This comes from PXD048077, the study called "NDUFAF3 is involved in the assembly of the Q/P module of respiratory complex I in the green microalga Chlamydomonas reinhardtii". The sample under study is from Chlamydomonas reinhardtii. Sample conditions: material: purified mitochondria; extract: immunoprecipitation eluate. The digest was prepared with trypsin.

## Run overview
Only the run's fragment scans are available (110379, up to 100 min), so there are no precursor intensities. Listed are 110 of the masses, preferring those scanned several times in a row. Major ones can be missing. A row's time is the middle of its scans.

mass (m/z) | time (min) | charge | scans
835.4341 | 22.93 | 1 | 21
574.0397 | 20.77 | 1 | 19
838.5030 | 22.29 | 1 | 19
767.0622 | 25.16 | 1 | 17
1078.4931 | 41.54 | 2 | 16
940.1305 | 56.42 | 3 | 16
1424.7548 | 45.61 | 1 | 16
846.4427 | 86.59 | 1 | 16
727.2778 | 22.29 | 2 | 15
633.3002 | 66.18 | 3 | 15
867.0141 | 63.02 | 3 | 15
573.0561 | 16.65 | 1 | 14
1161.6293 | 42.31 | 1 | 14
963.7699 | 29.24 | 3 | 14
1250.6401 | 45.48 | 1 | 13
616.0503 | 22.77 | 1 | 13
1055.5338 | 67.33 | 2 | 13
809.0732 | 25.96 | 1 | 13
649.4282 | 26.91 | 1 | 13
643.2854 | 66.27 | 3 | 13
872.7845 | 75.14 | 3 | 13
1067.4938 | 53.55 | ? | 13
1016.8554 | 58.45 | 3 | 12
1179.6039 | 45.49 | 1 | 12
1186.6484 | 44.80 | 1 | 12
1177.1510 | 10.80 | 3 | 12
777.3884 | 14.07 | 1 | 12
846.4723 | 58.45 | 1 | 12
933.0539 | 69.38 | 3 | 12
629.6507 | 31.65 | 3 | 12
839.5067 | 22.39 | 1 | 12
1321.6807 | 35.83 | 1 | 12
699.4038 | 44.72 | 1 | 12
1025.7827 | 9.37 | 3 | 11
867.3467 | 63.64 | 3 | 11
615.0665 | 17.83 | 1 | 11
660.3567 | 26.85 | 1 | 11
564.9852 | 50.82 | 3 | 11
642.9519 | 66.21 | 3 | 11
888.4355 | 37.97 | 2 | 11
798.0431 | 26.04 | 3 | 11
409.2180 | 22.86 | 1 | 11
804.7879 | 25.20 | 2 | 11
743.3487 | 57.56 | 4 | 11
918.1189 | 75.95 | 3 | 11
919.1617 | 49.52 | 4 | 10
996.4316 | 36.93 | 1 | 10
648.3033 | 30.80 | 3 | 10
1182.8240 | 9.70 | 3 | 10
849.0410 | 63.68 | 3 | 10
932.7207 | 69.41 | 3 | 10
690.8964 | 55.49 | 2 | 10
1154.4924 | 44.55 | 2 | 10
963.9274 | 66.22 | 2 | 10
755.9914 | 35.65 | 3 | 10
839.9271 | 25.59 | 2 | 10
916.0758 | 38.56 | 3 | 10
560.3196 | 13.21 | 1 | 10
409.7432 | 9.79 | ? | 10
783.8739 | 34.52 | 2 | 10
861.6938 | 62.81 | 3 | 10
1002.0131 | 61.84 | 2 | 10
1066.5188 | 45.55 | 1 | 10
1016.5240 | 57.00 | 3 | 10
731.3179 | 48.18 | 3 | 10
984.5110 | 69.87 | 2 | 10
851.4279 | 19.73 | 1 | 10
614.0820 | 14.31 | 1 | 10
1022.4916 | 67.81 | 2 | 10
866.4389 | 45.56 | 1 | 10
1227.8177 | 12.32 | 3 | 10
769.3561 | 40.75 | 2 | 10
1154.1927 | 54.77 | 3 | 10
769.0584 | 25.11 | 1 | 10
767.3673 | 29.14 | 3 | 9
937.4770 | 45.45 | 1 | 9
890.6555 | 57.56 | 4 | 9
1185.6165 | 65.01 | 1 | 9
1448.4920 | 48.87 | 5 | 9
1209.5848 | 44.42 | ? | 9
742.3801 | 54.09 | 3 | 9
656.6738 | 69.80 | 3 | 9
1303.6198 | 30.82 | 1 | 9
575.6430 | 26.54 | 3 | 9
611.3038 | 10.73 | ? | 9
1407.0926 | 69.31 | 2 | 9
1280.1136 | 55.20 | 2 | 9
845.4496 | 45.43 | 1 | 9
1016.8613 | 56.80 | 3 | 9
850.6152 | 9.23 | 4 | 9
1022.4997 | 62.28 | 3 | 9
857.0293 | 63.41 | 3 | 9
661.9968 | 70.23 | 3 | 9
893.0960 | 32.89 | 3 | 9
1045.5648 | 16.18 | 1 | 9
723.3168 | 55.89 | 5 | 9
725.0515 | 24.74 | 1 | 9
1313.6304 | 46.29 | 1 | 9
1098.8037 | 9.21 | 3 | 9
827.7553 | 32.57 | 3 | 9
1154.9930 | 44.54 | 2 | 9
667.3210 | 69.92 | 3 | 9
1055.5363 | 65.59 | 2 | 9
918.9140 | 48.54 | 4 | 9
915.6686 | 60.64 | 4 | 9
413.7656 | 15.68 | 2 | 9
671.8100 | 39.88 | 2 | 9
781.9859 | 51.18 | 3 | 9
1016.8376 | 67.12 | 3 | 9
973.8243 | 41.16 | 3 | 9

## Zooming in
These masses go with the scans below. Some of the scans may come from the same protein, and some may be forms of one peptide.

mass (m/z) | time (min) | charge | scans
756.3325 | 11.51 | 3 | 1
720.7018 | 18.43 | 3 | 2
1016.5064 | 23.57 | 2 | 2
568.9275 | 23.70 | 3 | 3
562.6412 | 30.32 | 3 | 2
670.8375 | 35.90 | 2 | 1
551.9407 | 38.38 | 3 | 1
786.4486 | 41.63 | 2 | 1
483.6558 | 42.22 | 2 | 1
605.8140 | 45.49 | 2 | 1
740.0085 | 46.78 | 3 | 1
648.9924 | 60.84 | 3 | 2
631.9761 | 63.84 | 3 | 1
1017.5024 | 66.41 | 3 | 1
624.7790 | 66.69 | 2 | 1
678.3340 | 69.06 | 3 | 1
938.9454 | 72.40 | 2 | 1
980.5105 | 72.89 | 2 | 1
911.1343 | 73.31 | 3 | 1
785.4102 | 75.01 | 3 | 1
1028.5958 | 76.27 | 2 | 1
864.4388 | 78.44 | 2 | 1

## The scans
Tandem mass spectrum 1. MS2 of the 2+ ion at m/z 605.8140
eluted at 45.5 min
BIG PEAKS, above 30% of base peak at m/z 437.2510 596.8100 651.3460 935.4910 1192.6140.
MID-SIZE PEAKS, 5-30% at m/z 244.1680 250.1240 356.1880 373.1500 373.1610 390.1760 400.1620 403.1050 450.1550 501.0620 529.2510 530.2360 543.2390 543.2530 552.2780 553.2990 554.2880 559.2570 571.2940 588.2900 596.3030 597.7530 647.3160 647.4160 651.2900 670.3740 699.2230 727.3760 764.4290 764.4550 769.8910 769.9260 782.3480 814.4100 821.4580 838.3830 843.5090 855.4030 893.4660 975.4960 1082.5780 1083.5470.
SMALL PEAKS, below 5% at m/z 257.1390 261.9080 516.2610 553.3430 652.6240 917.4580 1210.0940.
Proposed sequence: QFNGLVDVYR
How sure: 99%
Source protein: ADP,ATP carrier protein (ABT, P27080)
Matched peaks:
m/z 596.81: parent-H2O 2+
m/z 437.25: y3
m/z 651.35: y5
m/z 935.49: y8
m/z 552.28: y4
m/z 373.15: b3-NH3
m/z 1082.58: y9
m/z 764.43: y6
m/z 390.18: b3
m/z 543.25: b5-NH3
m/z 821.46: y7

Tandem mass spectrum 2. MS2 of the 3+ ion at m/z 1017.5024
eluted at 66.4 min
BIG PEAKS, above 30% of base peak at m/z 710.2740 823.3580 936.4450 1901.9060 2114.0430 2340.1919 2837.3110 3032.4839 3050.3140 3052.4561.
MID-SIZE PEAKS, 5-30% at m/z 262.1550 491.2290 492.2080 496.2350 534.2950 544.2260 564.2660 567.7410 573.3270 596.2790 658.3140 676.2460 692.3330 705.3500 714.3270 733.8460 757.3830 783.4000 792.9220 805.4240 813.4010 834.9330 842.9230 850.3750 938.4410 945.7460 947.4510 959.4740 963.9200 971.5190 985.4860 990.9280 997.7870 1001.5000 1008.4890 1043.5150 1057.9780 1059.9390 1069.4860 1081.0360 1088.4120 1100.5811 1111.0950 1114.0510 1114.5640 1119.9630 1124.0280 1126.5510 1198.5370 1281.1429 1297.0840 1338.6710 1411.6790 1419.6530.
Proposed sequence: VLYDAEISQIHQ[Deamidated]SVTDTNVILSMDN[Deamidated]SR
How sure: 35%
Other possibilities: VLYDAEISQIHQSVTDTN[Deamidated]VILSMDN[Deamidated]SR [30%]; VLYDAEISQ[Deamidated]IHQSVTDTNVILSMDN[Deamidated]SR [15%]
Matched peaks (first sequence):
m/z 823.36: y7
m/z 936.45: y8
m/z 710.27: y6
m/z 1901.91: b17
m/z 1114.56: b20 2+
m/z 1124.03: y20 2+
m/z 1419.65: y25 2+
m/z 1001.50: b9-H2O
m/z 733.85: y13 2+
m/z 1008.49: b18 2+
m/z 262.16: y2
m/z 492.21: y4

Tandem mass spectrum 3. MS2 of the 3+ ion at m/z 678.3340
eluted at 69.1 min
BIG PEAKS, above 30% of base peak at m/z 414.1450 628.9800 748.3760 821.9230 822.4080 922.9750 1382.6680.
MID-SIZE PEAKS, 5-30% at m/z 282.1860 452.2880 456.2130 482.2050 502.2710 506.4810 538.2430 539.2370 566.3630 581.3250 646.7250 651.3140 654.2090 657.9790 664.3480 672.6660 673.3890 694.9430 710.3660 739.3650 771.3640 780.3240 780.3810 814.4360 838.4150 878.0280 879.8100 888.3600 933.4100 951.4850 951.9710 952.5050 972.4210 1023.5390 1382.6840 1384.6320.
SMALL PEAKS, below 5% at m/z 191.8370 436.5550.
Proposed sequence: MSATFIGNSTAIQ[Deamidated]EMFKR
How sure: 75%
Source protein: Tubulin beta-1/beta-2 chain (TUBB1, P04690), if the peptide is right
Matched peaks:
m/z 1382.67: y12
m/z 748.38: y13 2+
m/z 821.92: y14 2+
m/z 672.67: parent-NH3 3+
m/z 538.24: b5
m/z 952.51: y7
m/z 739.37: y13-H2O 2+
m/z 651.31: b6
m/z 951.49: y17 2+
m/z 581.33: y4
m/z 710.37: y5
m/z 1023.54: y8

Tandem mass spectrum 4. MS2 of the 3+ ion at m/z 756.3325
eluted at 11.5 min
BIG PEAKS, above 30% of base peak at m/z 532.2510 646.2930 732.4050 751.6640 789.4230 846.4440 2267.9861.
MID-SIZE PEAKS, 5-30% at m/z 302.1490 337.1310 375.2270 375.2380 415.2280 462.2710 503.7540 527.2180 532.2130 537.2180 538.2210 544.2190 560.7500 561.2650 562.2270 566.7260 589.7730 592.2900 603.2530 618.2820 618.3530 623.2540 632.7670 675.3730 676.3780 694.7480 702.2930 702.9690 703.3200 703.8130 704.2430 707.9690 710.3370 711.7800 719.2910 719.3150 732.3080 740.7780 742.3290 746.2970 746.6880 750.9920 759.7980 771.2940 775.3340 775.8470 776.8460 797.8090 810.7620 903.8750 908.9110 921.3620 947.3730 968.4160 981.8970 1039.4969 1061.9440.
Proposed sequence: HYSSSRSGGGGGGGGC[Carbamidomethyl]GGGGGVSSLR
How sure: 90%
Matched peaks:
m/z 646.29: y16 2+
m/z 846.44: y10
m/z 532.25: y12 2+
m/z 789.42: y9
m/z 732.41: y8
m/z 544.22: b5-H2O
m/z 462.27: y4
m/z 375.24: y3
m/z 618.35: y6
m/z 703.32: y18 2+
m/z 775.33: y20 2+
m/z 981.90: b24-NH3 2+
m/z 537.22: b12-NH3 2+
m/z 759.80: b18-NH3 2+
m/z 562.23: b5
m/z 675.37: y7

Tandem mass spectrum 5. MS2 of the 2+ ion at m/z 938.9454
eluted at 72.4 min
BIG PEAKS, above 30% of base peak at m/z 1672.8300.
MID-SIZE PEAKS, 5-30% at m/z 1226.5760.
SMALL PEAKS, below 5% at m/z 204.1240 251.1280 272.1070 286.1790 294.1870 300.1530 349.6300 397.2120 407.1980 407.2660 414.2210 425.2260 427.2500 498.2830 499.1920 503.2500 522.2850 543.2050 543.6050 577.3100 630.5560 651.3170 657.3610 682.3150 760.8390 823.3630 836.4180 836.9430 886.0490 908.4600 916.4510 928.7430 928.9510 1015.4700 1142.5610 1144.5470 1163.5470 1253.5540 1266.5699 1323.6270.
Proposed sequence: MSATFIGN[Deamidated]STAIQEMFK
How sure: 80%
Source protein: Tubulin beta-1/beta-2 chain (TUBB1, P04690), if the peptide is right
Matched peaks:
m/z 1226.58: y11
m/z 651.32: b6
m/z 682.32: y5
m/z 294.19: y2
m/z 272.11: b3-H2O
m/z 1323.63: b13
m/z 425.23: y3
m/z 823.36: b8

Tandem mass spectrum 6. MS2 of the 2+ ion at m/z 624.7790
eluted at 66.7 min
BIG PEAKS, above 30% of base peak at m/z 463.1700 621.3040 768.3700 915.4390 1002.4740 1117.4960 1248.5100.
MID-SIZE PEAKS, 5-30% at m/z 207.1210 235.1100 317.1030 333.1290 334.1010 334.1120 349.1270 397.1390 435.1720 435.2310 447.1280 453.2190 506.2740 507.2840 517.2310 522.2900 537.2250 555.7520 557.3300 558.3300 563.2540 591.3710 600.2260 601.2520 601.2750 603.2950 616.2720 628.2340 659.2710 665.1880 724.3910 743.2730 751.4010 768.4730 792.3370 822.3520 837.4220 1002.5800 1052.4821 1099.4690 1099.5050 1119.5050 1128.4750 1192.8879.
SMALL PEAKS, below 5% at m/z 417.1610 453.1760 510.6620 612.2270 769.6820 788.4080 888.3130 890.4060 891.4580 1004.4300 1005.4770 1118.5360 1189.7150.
Proposed sequence: MDSFFDSMLR
How sure: 99%
Source protein: Protein-serine/threonine kinase (pdk, Q94EY4)
Matched peaks:
m/z 768.37: y6
m/z 621.30: y5
m/z 1002.47: y8
m/z 915.44: y7
m/z 463.17: b4-H2O
m/z 1117.50: y9
m/z 334.11: b3
m/z 506.27: y4
m/z 1099.51: y9-H2O
m/z 603.30: y5-H2O
m/z 743.27: b6
m/z 235.11: int. SF
m/z 628.23: b5

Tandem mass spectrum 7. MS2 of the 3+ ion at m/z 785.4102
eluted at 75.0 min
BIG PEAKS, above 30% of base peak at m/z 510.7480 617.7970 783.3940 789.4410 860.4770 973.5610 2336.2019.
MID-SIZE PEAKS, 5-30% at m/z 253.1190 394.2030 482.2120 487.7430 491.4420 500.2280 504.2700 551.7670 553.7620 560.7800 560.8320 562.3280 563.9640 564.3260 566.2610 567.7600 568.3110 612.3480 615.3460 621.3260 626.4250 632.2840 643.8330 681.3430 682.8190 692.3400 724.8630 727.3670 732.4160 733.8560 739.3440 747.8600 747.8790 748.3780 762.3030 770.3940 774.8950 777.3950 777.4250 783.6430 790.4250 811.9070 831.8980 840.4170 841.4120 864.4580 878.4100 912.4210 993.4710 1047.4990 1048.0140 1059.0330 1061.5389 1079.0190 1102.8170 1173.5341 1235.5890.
Proposed sequence: [Acetyl]-AKEEKNFMVDFLAGGLSAAVSK
How sure: 90%
Source protein: ADP,ATP carrier protein (ABT, P27080)
Matched peaks:
m/z 860.48: y10
m/z 783.39: b13 2+
m/z 789.44: y9
m/z 510.75: b8 2+
m/z 973.56: y11
m/z 617.80: b10 2+
m/z 682.82: b11-NH3 2+
m/z 560.83: y12 2+
m/z 551.77: b9-NH3 2+
m/z 747.86: b12 2+
m/z 724.86: y15-NH3 2+
m/z 811.91: b14 2+
m/z 732.42: y8
m/z 1048.01: y20-H2O 2+
m/z 739.34: b12-NH3 2+
m/z 831.90: b15-NH3 2+
m/z 562.33: y6
m/z 840.42: b15 2+
m/z 500.23: b4

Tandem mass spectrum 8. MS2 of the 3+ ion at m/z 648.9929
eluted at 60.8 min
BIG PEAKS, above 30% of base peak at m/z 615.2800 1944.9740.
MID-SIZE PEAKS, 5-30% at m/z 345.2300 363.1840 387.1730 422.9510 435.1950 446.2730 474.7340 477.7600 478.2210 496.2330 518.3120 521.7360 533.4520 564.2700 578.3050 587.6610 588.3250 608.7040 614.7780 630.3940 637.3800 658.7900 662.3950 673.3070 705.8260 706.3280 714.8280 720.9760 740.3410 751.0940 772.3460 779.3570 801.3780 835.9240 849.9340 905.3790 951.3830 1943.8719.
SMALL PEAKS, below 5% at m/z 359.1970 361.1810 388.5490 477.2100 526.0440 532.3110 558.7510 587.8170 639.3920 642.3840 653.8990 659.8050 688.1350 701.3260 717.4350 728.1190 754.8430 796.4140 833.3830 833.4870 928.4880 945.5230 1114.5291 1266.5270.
Proposed sequence: [Gln->pyro-Glu]-QHLDSHAPMLDSLATGLR
How sure: 99%
Source protein: Protein-serine/threonine kinase (pdk, Q94EY4)
Matched peaks:
m/z 1944.97: parent
m/z 614.78: b11 2+
m/z 446.27: y4
m/z 772.35: b7
m/z 345.23: y3
m/z 706.33: b13-NH3 2+
m/z 578.31: y11-H2O 2+
m/z 435.20: b8 2+
m/z 630.39: y6
m/z 705.83: b13-H2O 2+
m/z 714.83: b13 2+
m/z 717.44: y7
m/z 477.21: b4
m/z 945.52: y9

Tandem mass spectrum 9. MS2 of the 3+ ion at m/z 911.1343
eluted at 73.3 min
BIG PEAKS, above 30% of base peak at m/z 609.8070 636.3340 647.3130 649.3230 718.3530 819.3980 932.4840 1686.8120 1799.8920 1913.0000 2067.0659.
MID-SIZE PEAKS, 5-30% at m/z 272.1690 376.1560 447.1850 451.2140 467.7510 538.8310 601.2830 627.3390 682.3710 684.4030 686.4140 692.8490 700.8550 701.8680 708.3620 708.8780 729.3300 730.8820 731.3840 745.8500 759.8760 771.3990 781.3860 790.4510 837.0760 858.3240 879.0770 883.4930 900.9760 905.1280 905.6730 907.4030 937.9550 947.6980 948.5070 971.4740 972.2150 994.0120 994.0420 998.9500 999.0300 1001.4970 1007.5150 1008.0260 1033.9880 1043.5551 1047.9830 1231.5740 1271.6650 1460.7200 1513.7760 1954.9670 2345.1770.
Proposed sequence: IAGEDGTKLADFLEPELITAPYDPR
How sure: 90%
Source protein: Uncharacterized protein (CHLRE_06g304350v5, A8IN92)
Matched peaks:
m/z 647.31: y5
m/z 718.35: y6
m/z 819.40: y7
m/z 2067.07: b20-H2O
m/z 1799.89: b17
m/z 932.48: y8
m/z 1913.00: b18
m/z 636.33: y11 2+
m/z 1686.81: b16
m/z 609.81: b12 2+
m/z 2345.18: b22
m/z 1460.72: b14
m/z 700.86: y12 2+
m/z 1271.67: y11
m/z 627.34: y11-H2O 2+
m/z 1007.52: b19 2+
m/z 905.13: parent-H2O 3+
m/z 601.28: b12-NH3 2+
m/z 272.17: y2
m/z 1513.78: y13
m/z 447.19: int. APYD

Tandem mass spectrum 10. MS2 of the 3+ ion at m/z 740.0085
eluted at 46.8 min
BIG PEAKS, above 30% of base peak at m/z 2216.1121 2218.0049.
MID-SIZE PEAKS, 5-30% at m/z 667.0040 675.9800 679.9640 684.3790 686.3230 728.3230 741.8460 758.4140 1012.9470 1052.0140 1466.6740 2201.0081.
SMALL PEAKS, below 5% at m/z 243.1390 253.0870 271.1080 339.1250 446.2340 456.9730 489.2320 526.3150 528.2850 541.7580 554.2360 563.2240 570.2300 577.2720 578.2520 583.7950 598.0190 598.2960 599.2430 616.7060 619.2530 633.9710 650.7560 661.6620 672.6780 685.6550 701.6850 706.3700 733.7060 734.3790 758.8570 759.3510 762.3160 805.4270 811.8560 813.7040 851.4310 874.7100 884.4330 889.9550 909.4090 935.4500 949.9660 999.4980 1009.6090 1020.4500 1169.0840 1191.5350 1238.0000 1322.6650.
Proposed sequence: YNSSFHC[Carbamidomethyl]FQEIVKNEGMK
How sure: 90%
Source protein: ADP,ATP carrier protein (ABT, P27080)
Matched peaks:
m/z 741.85: y12 2+
m/z 805.43: y7
m/z 650.76: b10 2+
m/z 599.24: b5
m/z 578.25: y5
m/z 1322.67: y11
m/z 811.86: b13-H2O 2+

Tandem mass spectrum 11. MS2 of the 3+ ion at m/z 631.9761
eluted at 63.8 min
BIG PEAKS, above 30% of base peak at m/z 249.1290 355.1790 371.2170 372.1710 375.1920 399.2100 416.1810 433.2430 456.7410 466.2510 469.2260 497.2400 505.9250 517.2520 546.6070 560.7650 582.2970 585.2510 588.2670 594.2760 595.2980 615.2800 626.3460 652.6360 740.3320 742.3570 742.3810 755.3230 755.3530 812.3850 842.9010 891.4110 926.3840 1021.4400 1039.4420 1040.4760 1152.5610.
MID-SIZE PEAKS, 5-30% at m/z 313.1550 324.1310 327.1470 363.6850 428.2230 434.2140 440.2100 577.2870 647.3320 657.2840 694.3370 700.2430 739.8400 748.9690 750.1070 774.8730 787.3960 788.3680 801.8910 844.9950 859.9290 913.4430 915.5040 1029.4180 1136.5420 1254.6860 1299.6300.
Proposed sequence: LPGMPWGQDGLFEGHPR
How sure: 90%
Source protein: Uncharacterized protein (CHLRE_12g537450v5, A0A2K3D591)
Matched peaks:
m/z 399.21: b4
m/z 456.74: y8 2+
m/z 595.30: y5
m/z 742.36: y6
m/z 1152.56: b11
m/z 466.25: y4
m/z 577.29: y5-H2O
m/z 739.84: y13-NH3 2+
m/z 1299.63: b12
m/z 428.22: y7 2+

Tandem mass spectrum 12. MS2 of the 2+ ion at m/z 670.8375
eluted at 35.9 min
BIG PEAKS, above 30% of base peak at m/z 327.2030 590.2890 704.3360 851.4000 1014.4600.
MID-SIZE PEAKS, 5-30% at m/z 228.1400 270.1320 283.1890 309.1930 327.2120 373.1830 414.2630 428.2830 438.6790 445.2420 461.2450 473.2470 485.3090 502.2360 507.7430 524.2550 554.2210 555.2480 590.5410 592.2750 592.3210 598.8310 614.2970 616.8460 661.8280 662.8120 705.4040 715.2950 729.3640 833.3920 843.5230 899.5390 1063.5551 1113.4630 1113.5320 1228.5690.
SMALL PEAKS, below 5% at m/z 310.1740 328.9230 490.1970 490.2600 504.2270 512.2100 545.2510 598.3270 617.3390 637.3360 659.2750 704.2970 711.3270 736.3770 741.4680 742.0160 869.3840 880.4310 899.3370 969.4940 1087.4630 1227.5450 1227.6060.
Proposed sequence: INVYFNEATGGR
How sure: 99%
Source protein: Tubulin beta-1/beta-2 chain (TUBB1, P04690)
Matched peaks:
m/z 851.40: y8
m/z 1014.46: y9
m/z 704.34: y7
m/z 590.29: y6
m/z 327.20: b3
m/z 1113.53: y10
m/z 373.18: y4-NH3
m/z 461.25: y5
m/z 614.30: y11 2+
m/z 833.39: y8-H2O
m/z 661.83: parent-H2O 2+
m/z 507.74: y9 2+
m/z 473.25: b4-NH3
m/z 309.19: b3-H2O
m/z 554.22: int. YFNE
m/z 880.43: b7
m/z 310.17: b3-NH3
m/z 637.34: b5
m/z 490.26: b4

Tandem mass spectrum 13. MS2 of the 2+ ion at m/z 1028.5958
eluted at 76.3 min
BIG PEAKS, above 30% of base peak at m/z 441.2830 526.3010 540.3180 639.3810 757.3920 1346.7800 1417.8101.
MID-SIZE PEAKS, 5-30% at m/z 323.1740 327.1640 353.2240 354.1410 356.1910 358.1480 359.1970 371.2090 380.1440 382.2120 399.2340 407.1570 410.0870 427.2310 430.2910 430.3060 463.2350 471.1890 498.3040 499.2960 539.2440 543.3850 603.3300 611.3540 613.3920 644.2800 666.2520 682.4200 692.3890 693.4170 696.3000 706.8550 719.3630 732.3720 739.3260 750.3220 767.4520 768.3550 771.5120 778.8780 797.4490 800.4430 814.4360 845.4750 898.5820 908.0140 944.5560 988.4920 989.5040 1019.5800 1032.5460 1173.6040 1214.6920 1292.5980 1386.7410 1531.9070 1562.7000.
Proposed sequence: AVAGAGVLAGYDQLQVILLGK
How sure: 90%
Source protein: ADP,ATP carrier protein (ABT, P27080)
Matched peaks:
m/z 526.30: b7
m/z 639.38: b8
m/z 1346.78: y12
m/z 1417.81: y13
m/z 498.30: a7
m/z 430.31: y4
m/z 543.39: y5
m/z 427.23: b6
m/z 399.23: a6
m/z 1019.58: parent-H2O 2+
m/z 767.45: b10
m/z 908.01: y18 2+
m/z 1173.60: b13
m/z 407.16: int. YDQ

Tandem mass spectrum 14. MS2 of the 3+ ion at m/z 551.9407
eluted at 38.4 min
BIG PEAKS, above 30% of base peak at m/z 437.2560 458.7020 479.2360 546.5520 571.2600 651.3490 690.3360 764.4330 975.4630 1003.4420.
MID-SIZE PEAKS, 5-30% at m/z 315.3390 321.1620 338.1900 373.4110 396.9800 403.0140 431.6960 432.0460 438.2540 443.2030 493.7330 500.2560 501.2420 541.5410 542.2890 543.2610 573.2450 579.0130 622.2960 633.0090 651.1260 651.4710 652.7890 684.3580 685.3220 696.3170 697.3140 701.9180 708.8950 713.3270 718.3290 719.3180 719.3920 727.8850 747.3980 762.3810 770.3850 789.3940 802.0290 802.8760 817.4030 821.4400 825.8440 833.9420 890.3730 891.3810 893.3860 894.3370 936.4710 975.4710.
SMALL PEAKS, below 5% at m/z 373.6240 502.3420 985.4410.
Relative to scan 1, the neutral mass is about 443.19 Da heavier. Recurring here: that scan's y3, y5, y6 and y7.
Proposed sequence: GGGDRQFN[Deamidated]GLVDVYR
How sure: 95%
Source protein: ADP,ATP carrier protein (ABT, P27080)
Matched peaks:
m/z 690.34: a7
m/z 571.26: b6
m/z 764.43: y6
m/z 1003.44: b10
m/z 437.26: y3
m/z 651.35: y5
m/z 684.36: y11 2+
m/z 936.47: y8
m/z 718.33: b7
m/z 975.47: a10
m/z 770.39: y13 2+
m/z 321.16: y2-NH3
m/z 747.40: y6-NH3
m/z 443.20: b5
m/z 543.26: b11-NH3 2+
m/z 821.44: y7
m/z 890.37: b9
m/z 985.44: b10-H2O

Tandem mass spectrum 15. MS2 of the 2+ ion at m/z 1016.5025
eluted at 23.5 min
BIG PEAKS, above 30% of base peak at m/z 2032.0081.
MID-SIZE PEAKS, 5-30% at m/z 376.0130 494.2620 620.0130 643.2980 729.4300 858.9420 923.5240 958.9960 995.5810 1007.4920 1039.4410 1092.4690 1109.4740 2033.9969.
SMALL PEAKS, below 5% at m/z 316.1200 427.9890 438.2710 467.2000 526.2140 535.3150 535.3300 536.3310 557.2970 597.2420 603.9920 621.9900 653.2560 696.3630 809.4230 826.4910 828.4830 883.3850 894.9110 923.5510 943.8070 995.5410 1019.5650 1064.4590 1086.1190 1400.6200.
Proposed sequence: DAEVVEEEHAPPPPPPPPK
How sure: 99%
Source protein: Uncharacterized protein (CHLRE_06g304350v5, A8IN92)
Matched peaks:
m/z 2032.01: parent
m/z 729.43: y7
m/z 1109.47: b10
m/z 1007.49: parent-H2O 2+
m/z 923.52: y9
m/z 959.00: y18 2+
m/z 643.30: b6
m/z 858.94: y16 2+
m/z 316.12: b3
m/z 438.27: y4
m/z 883.39: b8-H2O
m/z 809.42: y15 2+
m/z 894.91: b17 2+
m/z 826.49: y8
m/z 1400.62: b13
m/z 535.33: y5

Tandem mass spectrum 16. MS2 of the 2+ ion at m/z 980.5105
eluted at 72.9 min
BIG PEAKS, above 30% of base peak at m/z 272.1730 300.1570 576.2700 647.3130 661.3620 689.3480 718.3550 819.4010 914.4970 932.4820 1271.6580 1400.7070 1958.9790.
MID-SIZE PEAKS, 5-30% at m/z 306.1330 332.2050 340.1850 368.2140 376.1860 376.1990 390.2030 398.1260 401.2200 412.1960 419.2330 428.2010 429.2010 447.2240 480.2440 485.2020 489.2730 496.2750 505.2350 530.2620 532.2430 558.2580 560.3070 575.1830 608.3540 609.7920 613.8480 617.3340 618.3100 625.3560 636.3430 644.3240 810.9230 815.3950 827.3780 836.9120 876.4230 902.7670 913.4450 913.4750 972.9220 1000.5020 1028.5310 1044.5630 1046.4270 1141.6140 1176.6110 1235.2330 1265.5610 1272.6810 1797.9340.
Relative to scan 9, the neutral mass is about 771.37 Da lighter. Recurring here: that scan's y2, y5, y6, y7, y8, y11 and y11 2+. Shifted by that mass: that scan's b14 to 689.35 (b6 here), b17 to 1028.53 (b9 here), b18 to 1141.61 (b10 here).
Proposed sequence: LADFLEPELITAPYDPR
How sure: 99%
Source protein: Uncharacterized protein (CHLRE_06g304350v5, A8IN92)
Matched peaks:
m/z 647.31: y5
m/z 819.40: y7
m/z 272.17: y2
m/z 689.35: b6
m/z 1271.66: y11
m/z 1400.71: y12
m/z 300.16: b3
m/z 718.36: y6
m/z 932.48: y8
m/z 447.22: b4
m/z 376.19: int. DFL
m/z 560.31: b5
m/z 636.34: y11 2+
m/z 1028.53: b9
m/z 390.20: int. FLE
m/z 1141.61: b10
m/z 532.24: y4-H2O
m/z 625.36: int. PELITA
m/z 340.19: int. LEP

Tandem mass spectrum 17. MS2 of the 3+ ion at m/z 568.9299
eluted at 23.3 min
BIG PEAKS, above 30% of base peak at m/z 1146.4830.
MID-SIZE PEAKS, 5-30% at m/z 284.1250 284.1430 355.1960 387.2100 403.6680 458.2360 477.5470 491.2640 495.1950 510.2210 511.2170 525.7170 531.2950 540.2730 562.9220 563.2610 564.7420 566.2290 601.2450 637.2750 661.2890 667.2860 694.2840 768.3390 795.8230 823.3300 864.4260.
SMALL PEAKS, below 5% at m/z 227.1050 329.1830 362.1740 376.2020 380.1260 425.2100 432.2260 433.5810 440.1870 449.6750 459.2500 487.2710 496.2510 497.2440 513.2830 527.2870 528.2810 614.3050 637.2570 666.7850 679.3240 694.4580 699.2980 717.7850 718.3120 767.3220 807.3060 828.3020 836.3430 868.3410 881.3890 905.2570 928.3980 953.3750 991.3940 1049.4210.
Proposed sequence: VATTWPPEEGAADSHH
How sure: 99%
Source protein: Uncharacterized protein (CHLRE_12g537450v5, A0A2K3D591)
Matched peaks:
m/z 1146.48: y11
m/z 823.33: y8
m/z 563.26: parent-NH3 3+
m/z 694.28: y7
m/z 355.20: b4-H2O
m/z 495.20: y4
m/z 637.28: y6
m/z 510.22: int. PPEEG
m/z 564.74: y11-H2O 2+
m/z 864.43: b8-H2O
m/z 566.23: y5
m/z 562.92: parent-H2O 3+
m/z 666.79: y12 2+
m/z 1049.42: y10

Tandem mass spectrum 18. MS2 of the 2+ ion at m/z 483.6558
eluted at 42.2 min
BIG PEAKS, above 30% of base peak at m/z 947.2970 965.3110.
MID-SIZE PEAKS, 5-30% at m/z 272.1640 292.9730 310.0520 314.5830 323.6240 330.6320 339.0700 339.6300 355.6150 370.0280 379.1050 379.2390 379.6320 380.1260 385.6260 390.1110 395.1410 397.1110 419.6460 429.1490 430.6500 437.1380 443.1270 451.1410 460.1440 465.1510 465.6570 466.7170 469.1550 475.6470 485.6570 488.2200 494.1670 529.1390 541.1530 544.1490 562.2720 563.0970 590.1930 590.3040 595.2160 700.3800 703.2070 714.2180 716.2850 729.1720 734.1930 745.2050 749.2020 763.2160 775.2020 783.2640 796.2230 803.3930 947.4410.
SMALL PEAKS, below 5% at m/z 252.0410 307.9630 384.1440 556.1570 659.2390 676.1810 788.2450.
Proposed sequence: unassigned

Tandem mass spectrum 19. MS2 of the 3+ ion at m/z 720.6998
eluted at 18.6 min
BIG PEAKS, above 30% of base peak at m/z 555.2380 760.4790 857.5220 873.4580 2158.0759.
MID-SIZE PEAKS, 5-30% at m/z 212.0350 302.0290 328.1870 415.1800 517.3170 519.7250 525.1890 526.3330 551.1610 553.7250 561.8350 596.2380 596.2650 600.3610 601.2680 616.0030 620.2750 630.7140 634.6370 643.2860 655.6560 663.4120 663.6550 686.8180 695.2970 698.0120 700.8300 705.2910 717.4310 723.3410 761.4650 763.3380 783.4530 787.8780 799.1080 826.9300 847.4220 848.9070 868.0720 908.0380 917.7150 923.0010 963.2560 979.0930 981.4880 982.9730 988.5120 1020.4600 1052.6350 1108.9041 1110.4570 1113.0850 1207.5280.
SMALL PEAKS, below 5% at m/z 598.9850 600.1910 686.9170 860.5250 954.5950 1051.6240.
Compared with scan 15, this peptide measures about 128.09 Da heavier. Recurring here: scan 15's b6. Shifted by that mass, divided by the ion's charge: that scan's y5 to 663.41 (y6 here), y7 to 857.52 (y8 here), y8 to 954.60 (y9 here), y9 to 1051.62 (y10 here), y15 2+ to 873.46 (y16 2+ here).
Proposed sequence: DAEVVEEEHAPPPPPPPPKK
How sure: 90%
Source protein: Uncharacterized protein (CHLRE_06g304350v5, A8IN92)
Matched peaks:
m/z 873.46: y16 2+
m/z 555.24: b10 2+
m/z 857.52: y8
m/z 760.48: y7
m/z 415.18: b4
m/z 561.84: y11 2+
m/z 700.83: b13 2+
m/z 923.00: y17 2+
m/z 328.19: int. EVV
m/z 519.73: b9 2+
m/z 525.19: int. EEEH
m/z 663.41: y6
m/z 643.29: b6
m/z 1051.62: y10
m/z 954.60: y9

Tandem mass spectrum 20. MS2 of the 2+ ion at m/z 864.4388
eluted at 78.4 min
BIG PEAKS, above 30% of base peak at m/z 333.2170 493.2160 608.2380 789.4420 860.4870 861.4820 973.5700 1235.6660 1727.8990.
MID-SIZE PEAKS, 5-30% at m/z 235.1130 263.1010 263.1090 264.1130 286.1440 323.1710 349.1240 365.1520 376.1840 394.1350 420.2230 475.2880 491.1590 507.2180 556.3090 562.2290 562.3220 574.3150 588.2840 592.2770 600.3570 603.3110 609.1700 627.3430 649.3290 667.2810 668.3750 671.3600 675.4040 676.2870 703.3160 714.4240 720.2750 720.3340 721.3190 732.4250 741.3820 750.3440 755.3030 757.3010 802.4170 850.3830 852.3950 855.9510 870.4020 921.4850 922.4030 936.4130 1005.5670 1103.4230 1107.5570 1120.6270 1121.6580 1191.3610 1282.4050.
Compared with scan 7, the neutral mass is about 626.35 Da lighter. Recurring here: scan 7's y6, y8, y9, y10 and y11.
Proposed sequence: N[Deamidated]FMVDFLAGGLSAAVSK
How sure: 95%
Source protein: ADP,ATP carrier protein (ABT, P27080)
Matched peaks:
m/z 789.44: y9
m/z 973.57: y11
m/z 608.24: b5
m/z 860.49: y10
m/z 493.22: b4
m/z 333.22: y3
m/z 1235.67: y13
m/z 1120.63: y12
m/z 675.40: y7
m/z 755.30: b6
m/z 475.29: y5
m/z 732.43: y8
m/z 562.32: y6
m/z 376.18: int. DFL
m/z 850.38: b7-H2O
m/z 714.42: y8-H2O
m/z 922.40: b8-NH3
m/z 263.10: b2

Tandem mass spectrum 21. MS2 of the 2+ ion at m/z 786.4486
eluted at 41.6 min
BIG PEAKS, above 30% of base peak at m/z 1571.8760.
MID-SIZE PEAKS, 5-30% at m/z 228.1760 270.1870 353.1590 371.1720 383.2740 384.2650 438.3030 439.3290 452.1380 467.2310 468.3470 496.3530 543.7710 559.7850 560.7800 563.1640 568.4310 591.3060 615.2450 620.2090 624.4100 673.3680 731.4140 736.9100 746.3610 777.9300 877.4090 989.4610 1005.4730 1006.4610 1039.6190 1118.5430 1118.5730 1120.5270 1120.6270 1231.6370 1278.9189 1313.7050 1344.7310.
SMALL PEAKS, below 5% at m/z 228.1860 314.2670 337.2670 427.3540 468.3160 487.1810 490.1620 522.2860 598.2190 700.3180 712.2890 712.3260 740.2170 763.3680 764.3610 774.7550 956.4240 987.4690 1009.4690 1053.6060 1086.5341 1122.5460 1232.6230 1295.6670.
Proposed sequence: VKLLIQNQDEMIK
How sure: 99%
Source protein: ADP,ATP carrier protein (ABT, P27080)
Matched peaks:
m/z 1571.88: parent
m/z 1118.54: y9
m/z 736.91: y12 2+
m/z 1344.73: y11
m/z 1005.47: y8
m/z 777.93: parent-NH3 2+
m/z 1231.64: y10
m/z 559.79: y9 2+
m/z 877.41: y7
m/z 1295.67: b11-NH3
m/z 987.47: y8-H2O
m/z 763.37: y6
m/z 487.18: int. NQDE
m/z 468.32: int. LLIQ

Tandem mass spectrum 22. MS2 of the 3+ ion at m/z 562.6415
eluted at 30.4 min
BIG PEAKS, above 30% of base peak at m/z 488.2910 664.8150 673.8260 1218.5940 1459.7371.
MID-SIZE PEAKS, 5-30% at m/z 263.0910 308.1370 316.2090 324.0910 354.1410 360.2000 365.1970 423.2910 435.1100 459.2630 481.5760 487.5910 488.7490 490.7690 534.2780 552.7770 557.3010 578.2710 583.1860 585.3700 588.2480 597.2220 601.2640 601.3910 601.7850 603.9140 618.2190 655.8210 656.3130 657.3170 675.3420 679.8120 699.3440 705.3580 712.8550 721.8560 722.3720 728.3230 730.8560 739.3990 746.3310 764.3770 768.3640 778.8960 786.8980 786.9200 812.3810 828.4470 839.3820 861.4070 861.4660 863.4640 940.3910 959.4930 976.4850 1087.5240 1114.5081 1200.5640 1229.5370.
Proposed sequence: LLIQNQDEMIKQGR
How sure: 99%
Source protein: ADP,ATP carrier protein (ABT, P27080)
Matched peaks:
m/z 1459.74: y12
m/z 1218.59: y10
m/z 673.83: y11 2+
m/z 664.82: y11-H2O 2+
m/z 488.29: y4
m/z 976.49: y8
m/z 1200.56: y10-H2O
m/z 861.47: y7
m/z 360.20: y3
m/z 552.78: y9 2+
m/z 488.75: y8 2+
m/z 721.86: y12-NH3 2+
m/z 1087.52: y9-NH3
m/z 786.92: y13 2+

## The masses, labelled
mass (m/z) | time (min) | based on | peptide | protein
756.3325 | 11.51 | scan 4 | HYSSSRSGGGGGGGGC[Carbamidomethyl]GGGGGVSSLR | -
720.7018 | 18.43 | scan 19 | DAEVVEEEHAPPPPPPPPKK | Uncharacterized protein (A8IN92)
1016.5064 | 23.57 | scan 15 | DAEVVEEEHAPPPPPPPPK | Uncharacterized protein (A8IN92)
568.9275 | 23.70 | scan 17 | VATTWPPEEGAADSHH | Uncharacterized protein (A0A2K3D591)
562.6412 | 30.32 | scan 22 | LLIQNQDEMIKQGR | ABT
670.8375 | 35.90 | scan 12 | INVYFNEATGGR | TUBB1
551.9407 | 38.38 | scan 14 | GGGDRQFN[Deamidated]GLVDVYR | ABT
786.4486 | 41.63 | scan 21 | VKLLIQNQDEMIK | ABT
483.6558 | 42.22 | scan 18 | unlabelled | -
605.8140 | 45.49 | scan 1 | QFNGLVDVYR | ABT
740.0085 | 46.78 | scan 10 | YNSSFHC[Carbamidomethyl]FQEIVKNEGMK | ABT
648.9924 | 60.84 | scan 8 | [Gln->pyro-Glu]-QHLDSHAPMLDSLATGLR | pdk
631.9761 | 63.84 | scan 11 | LPGMPWGQDGLFEGHPR | Uncharacterized protein (A0A2K3D591)
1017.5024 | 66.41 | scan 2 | VLYDAEISQIHQ[Deamidated]SVTDTNVILSMDN[Deamidated]SR (only a guess) | -
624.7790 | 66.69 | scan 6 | MDSFFDSMLR | pdk
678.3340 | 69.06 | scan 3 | MSATFIGNSTAIQ[Deamidated]EMFKR (uncertain) | TUBB1, if the peptide is right
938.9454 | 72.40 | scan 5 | MSATFIGN[Deamidated]STAIQEMFK (uncertain) | TUBB1, if the peptide is right
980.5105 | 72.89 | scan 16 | LADFLEPELITAPYDPR | Uncharacterized protein (A8IN92)
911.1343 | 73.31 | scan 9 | IAGEDGTKLADFLEPELITAPYDPR | Uncharacterized protein (A8IN92)
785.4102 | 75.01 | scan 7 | [Acetyl]-AKEEKNFMVDFLAGGLSAAVSK | ABT
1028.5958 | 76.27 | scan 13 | AVAGAGVLAGYDQLQVILLGK | ABT
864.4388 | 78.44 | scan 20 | N[Deamidated]FMVDFLAGGLSAAVSK | ABT

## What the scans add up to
- Scans 1, 7, 10, 13, 14, 20, 21 and 22: 8 peptides of ADP,ATP carrier protein (ABT, P27080). These scans cover residues 2-23, 32-47, 150-164, 251-268 and 281-301 of its 308 residues.
- Scans 6 and 8: 2 peptides of Protein-serine/threonine kinase (pdk, Q94EY4). These scans cover residues 155-172 and 186-195 of its 512 residues.
- Scans 9, 15, 16 and 19: 4 peptides of Uncharacterized protein (CHLRE_06g304350v5, A8IN92). These scans cover residues 12-31 and 61-85 of its 148 residues.
- Scans 11 and 17: 2 peptides of Uncharacterized protein (CHLRE_12g537450v5, A0A2K3D591). These scans cover residues 93-125 of its 125 residues.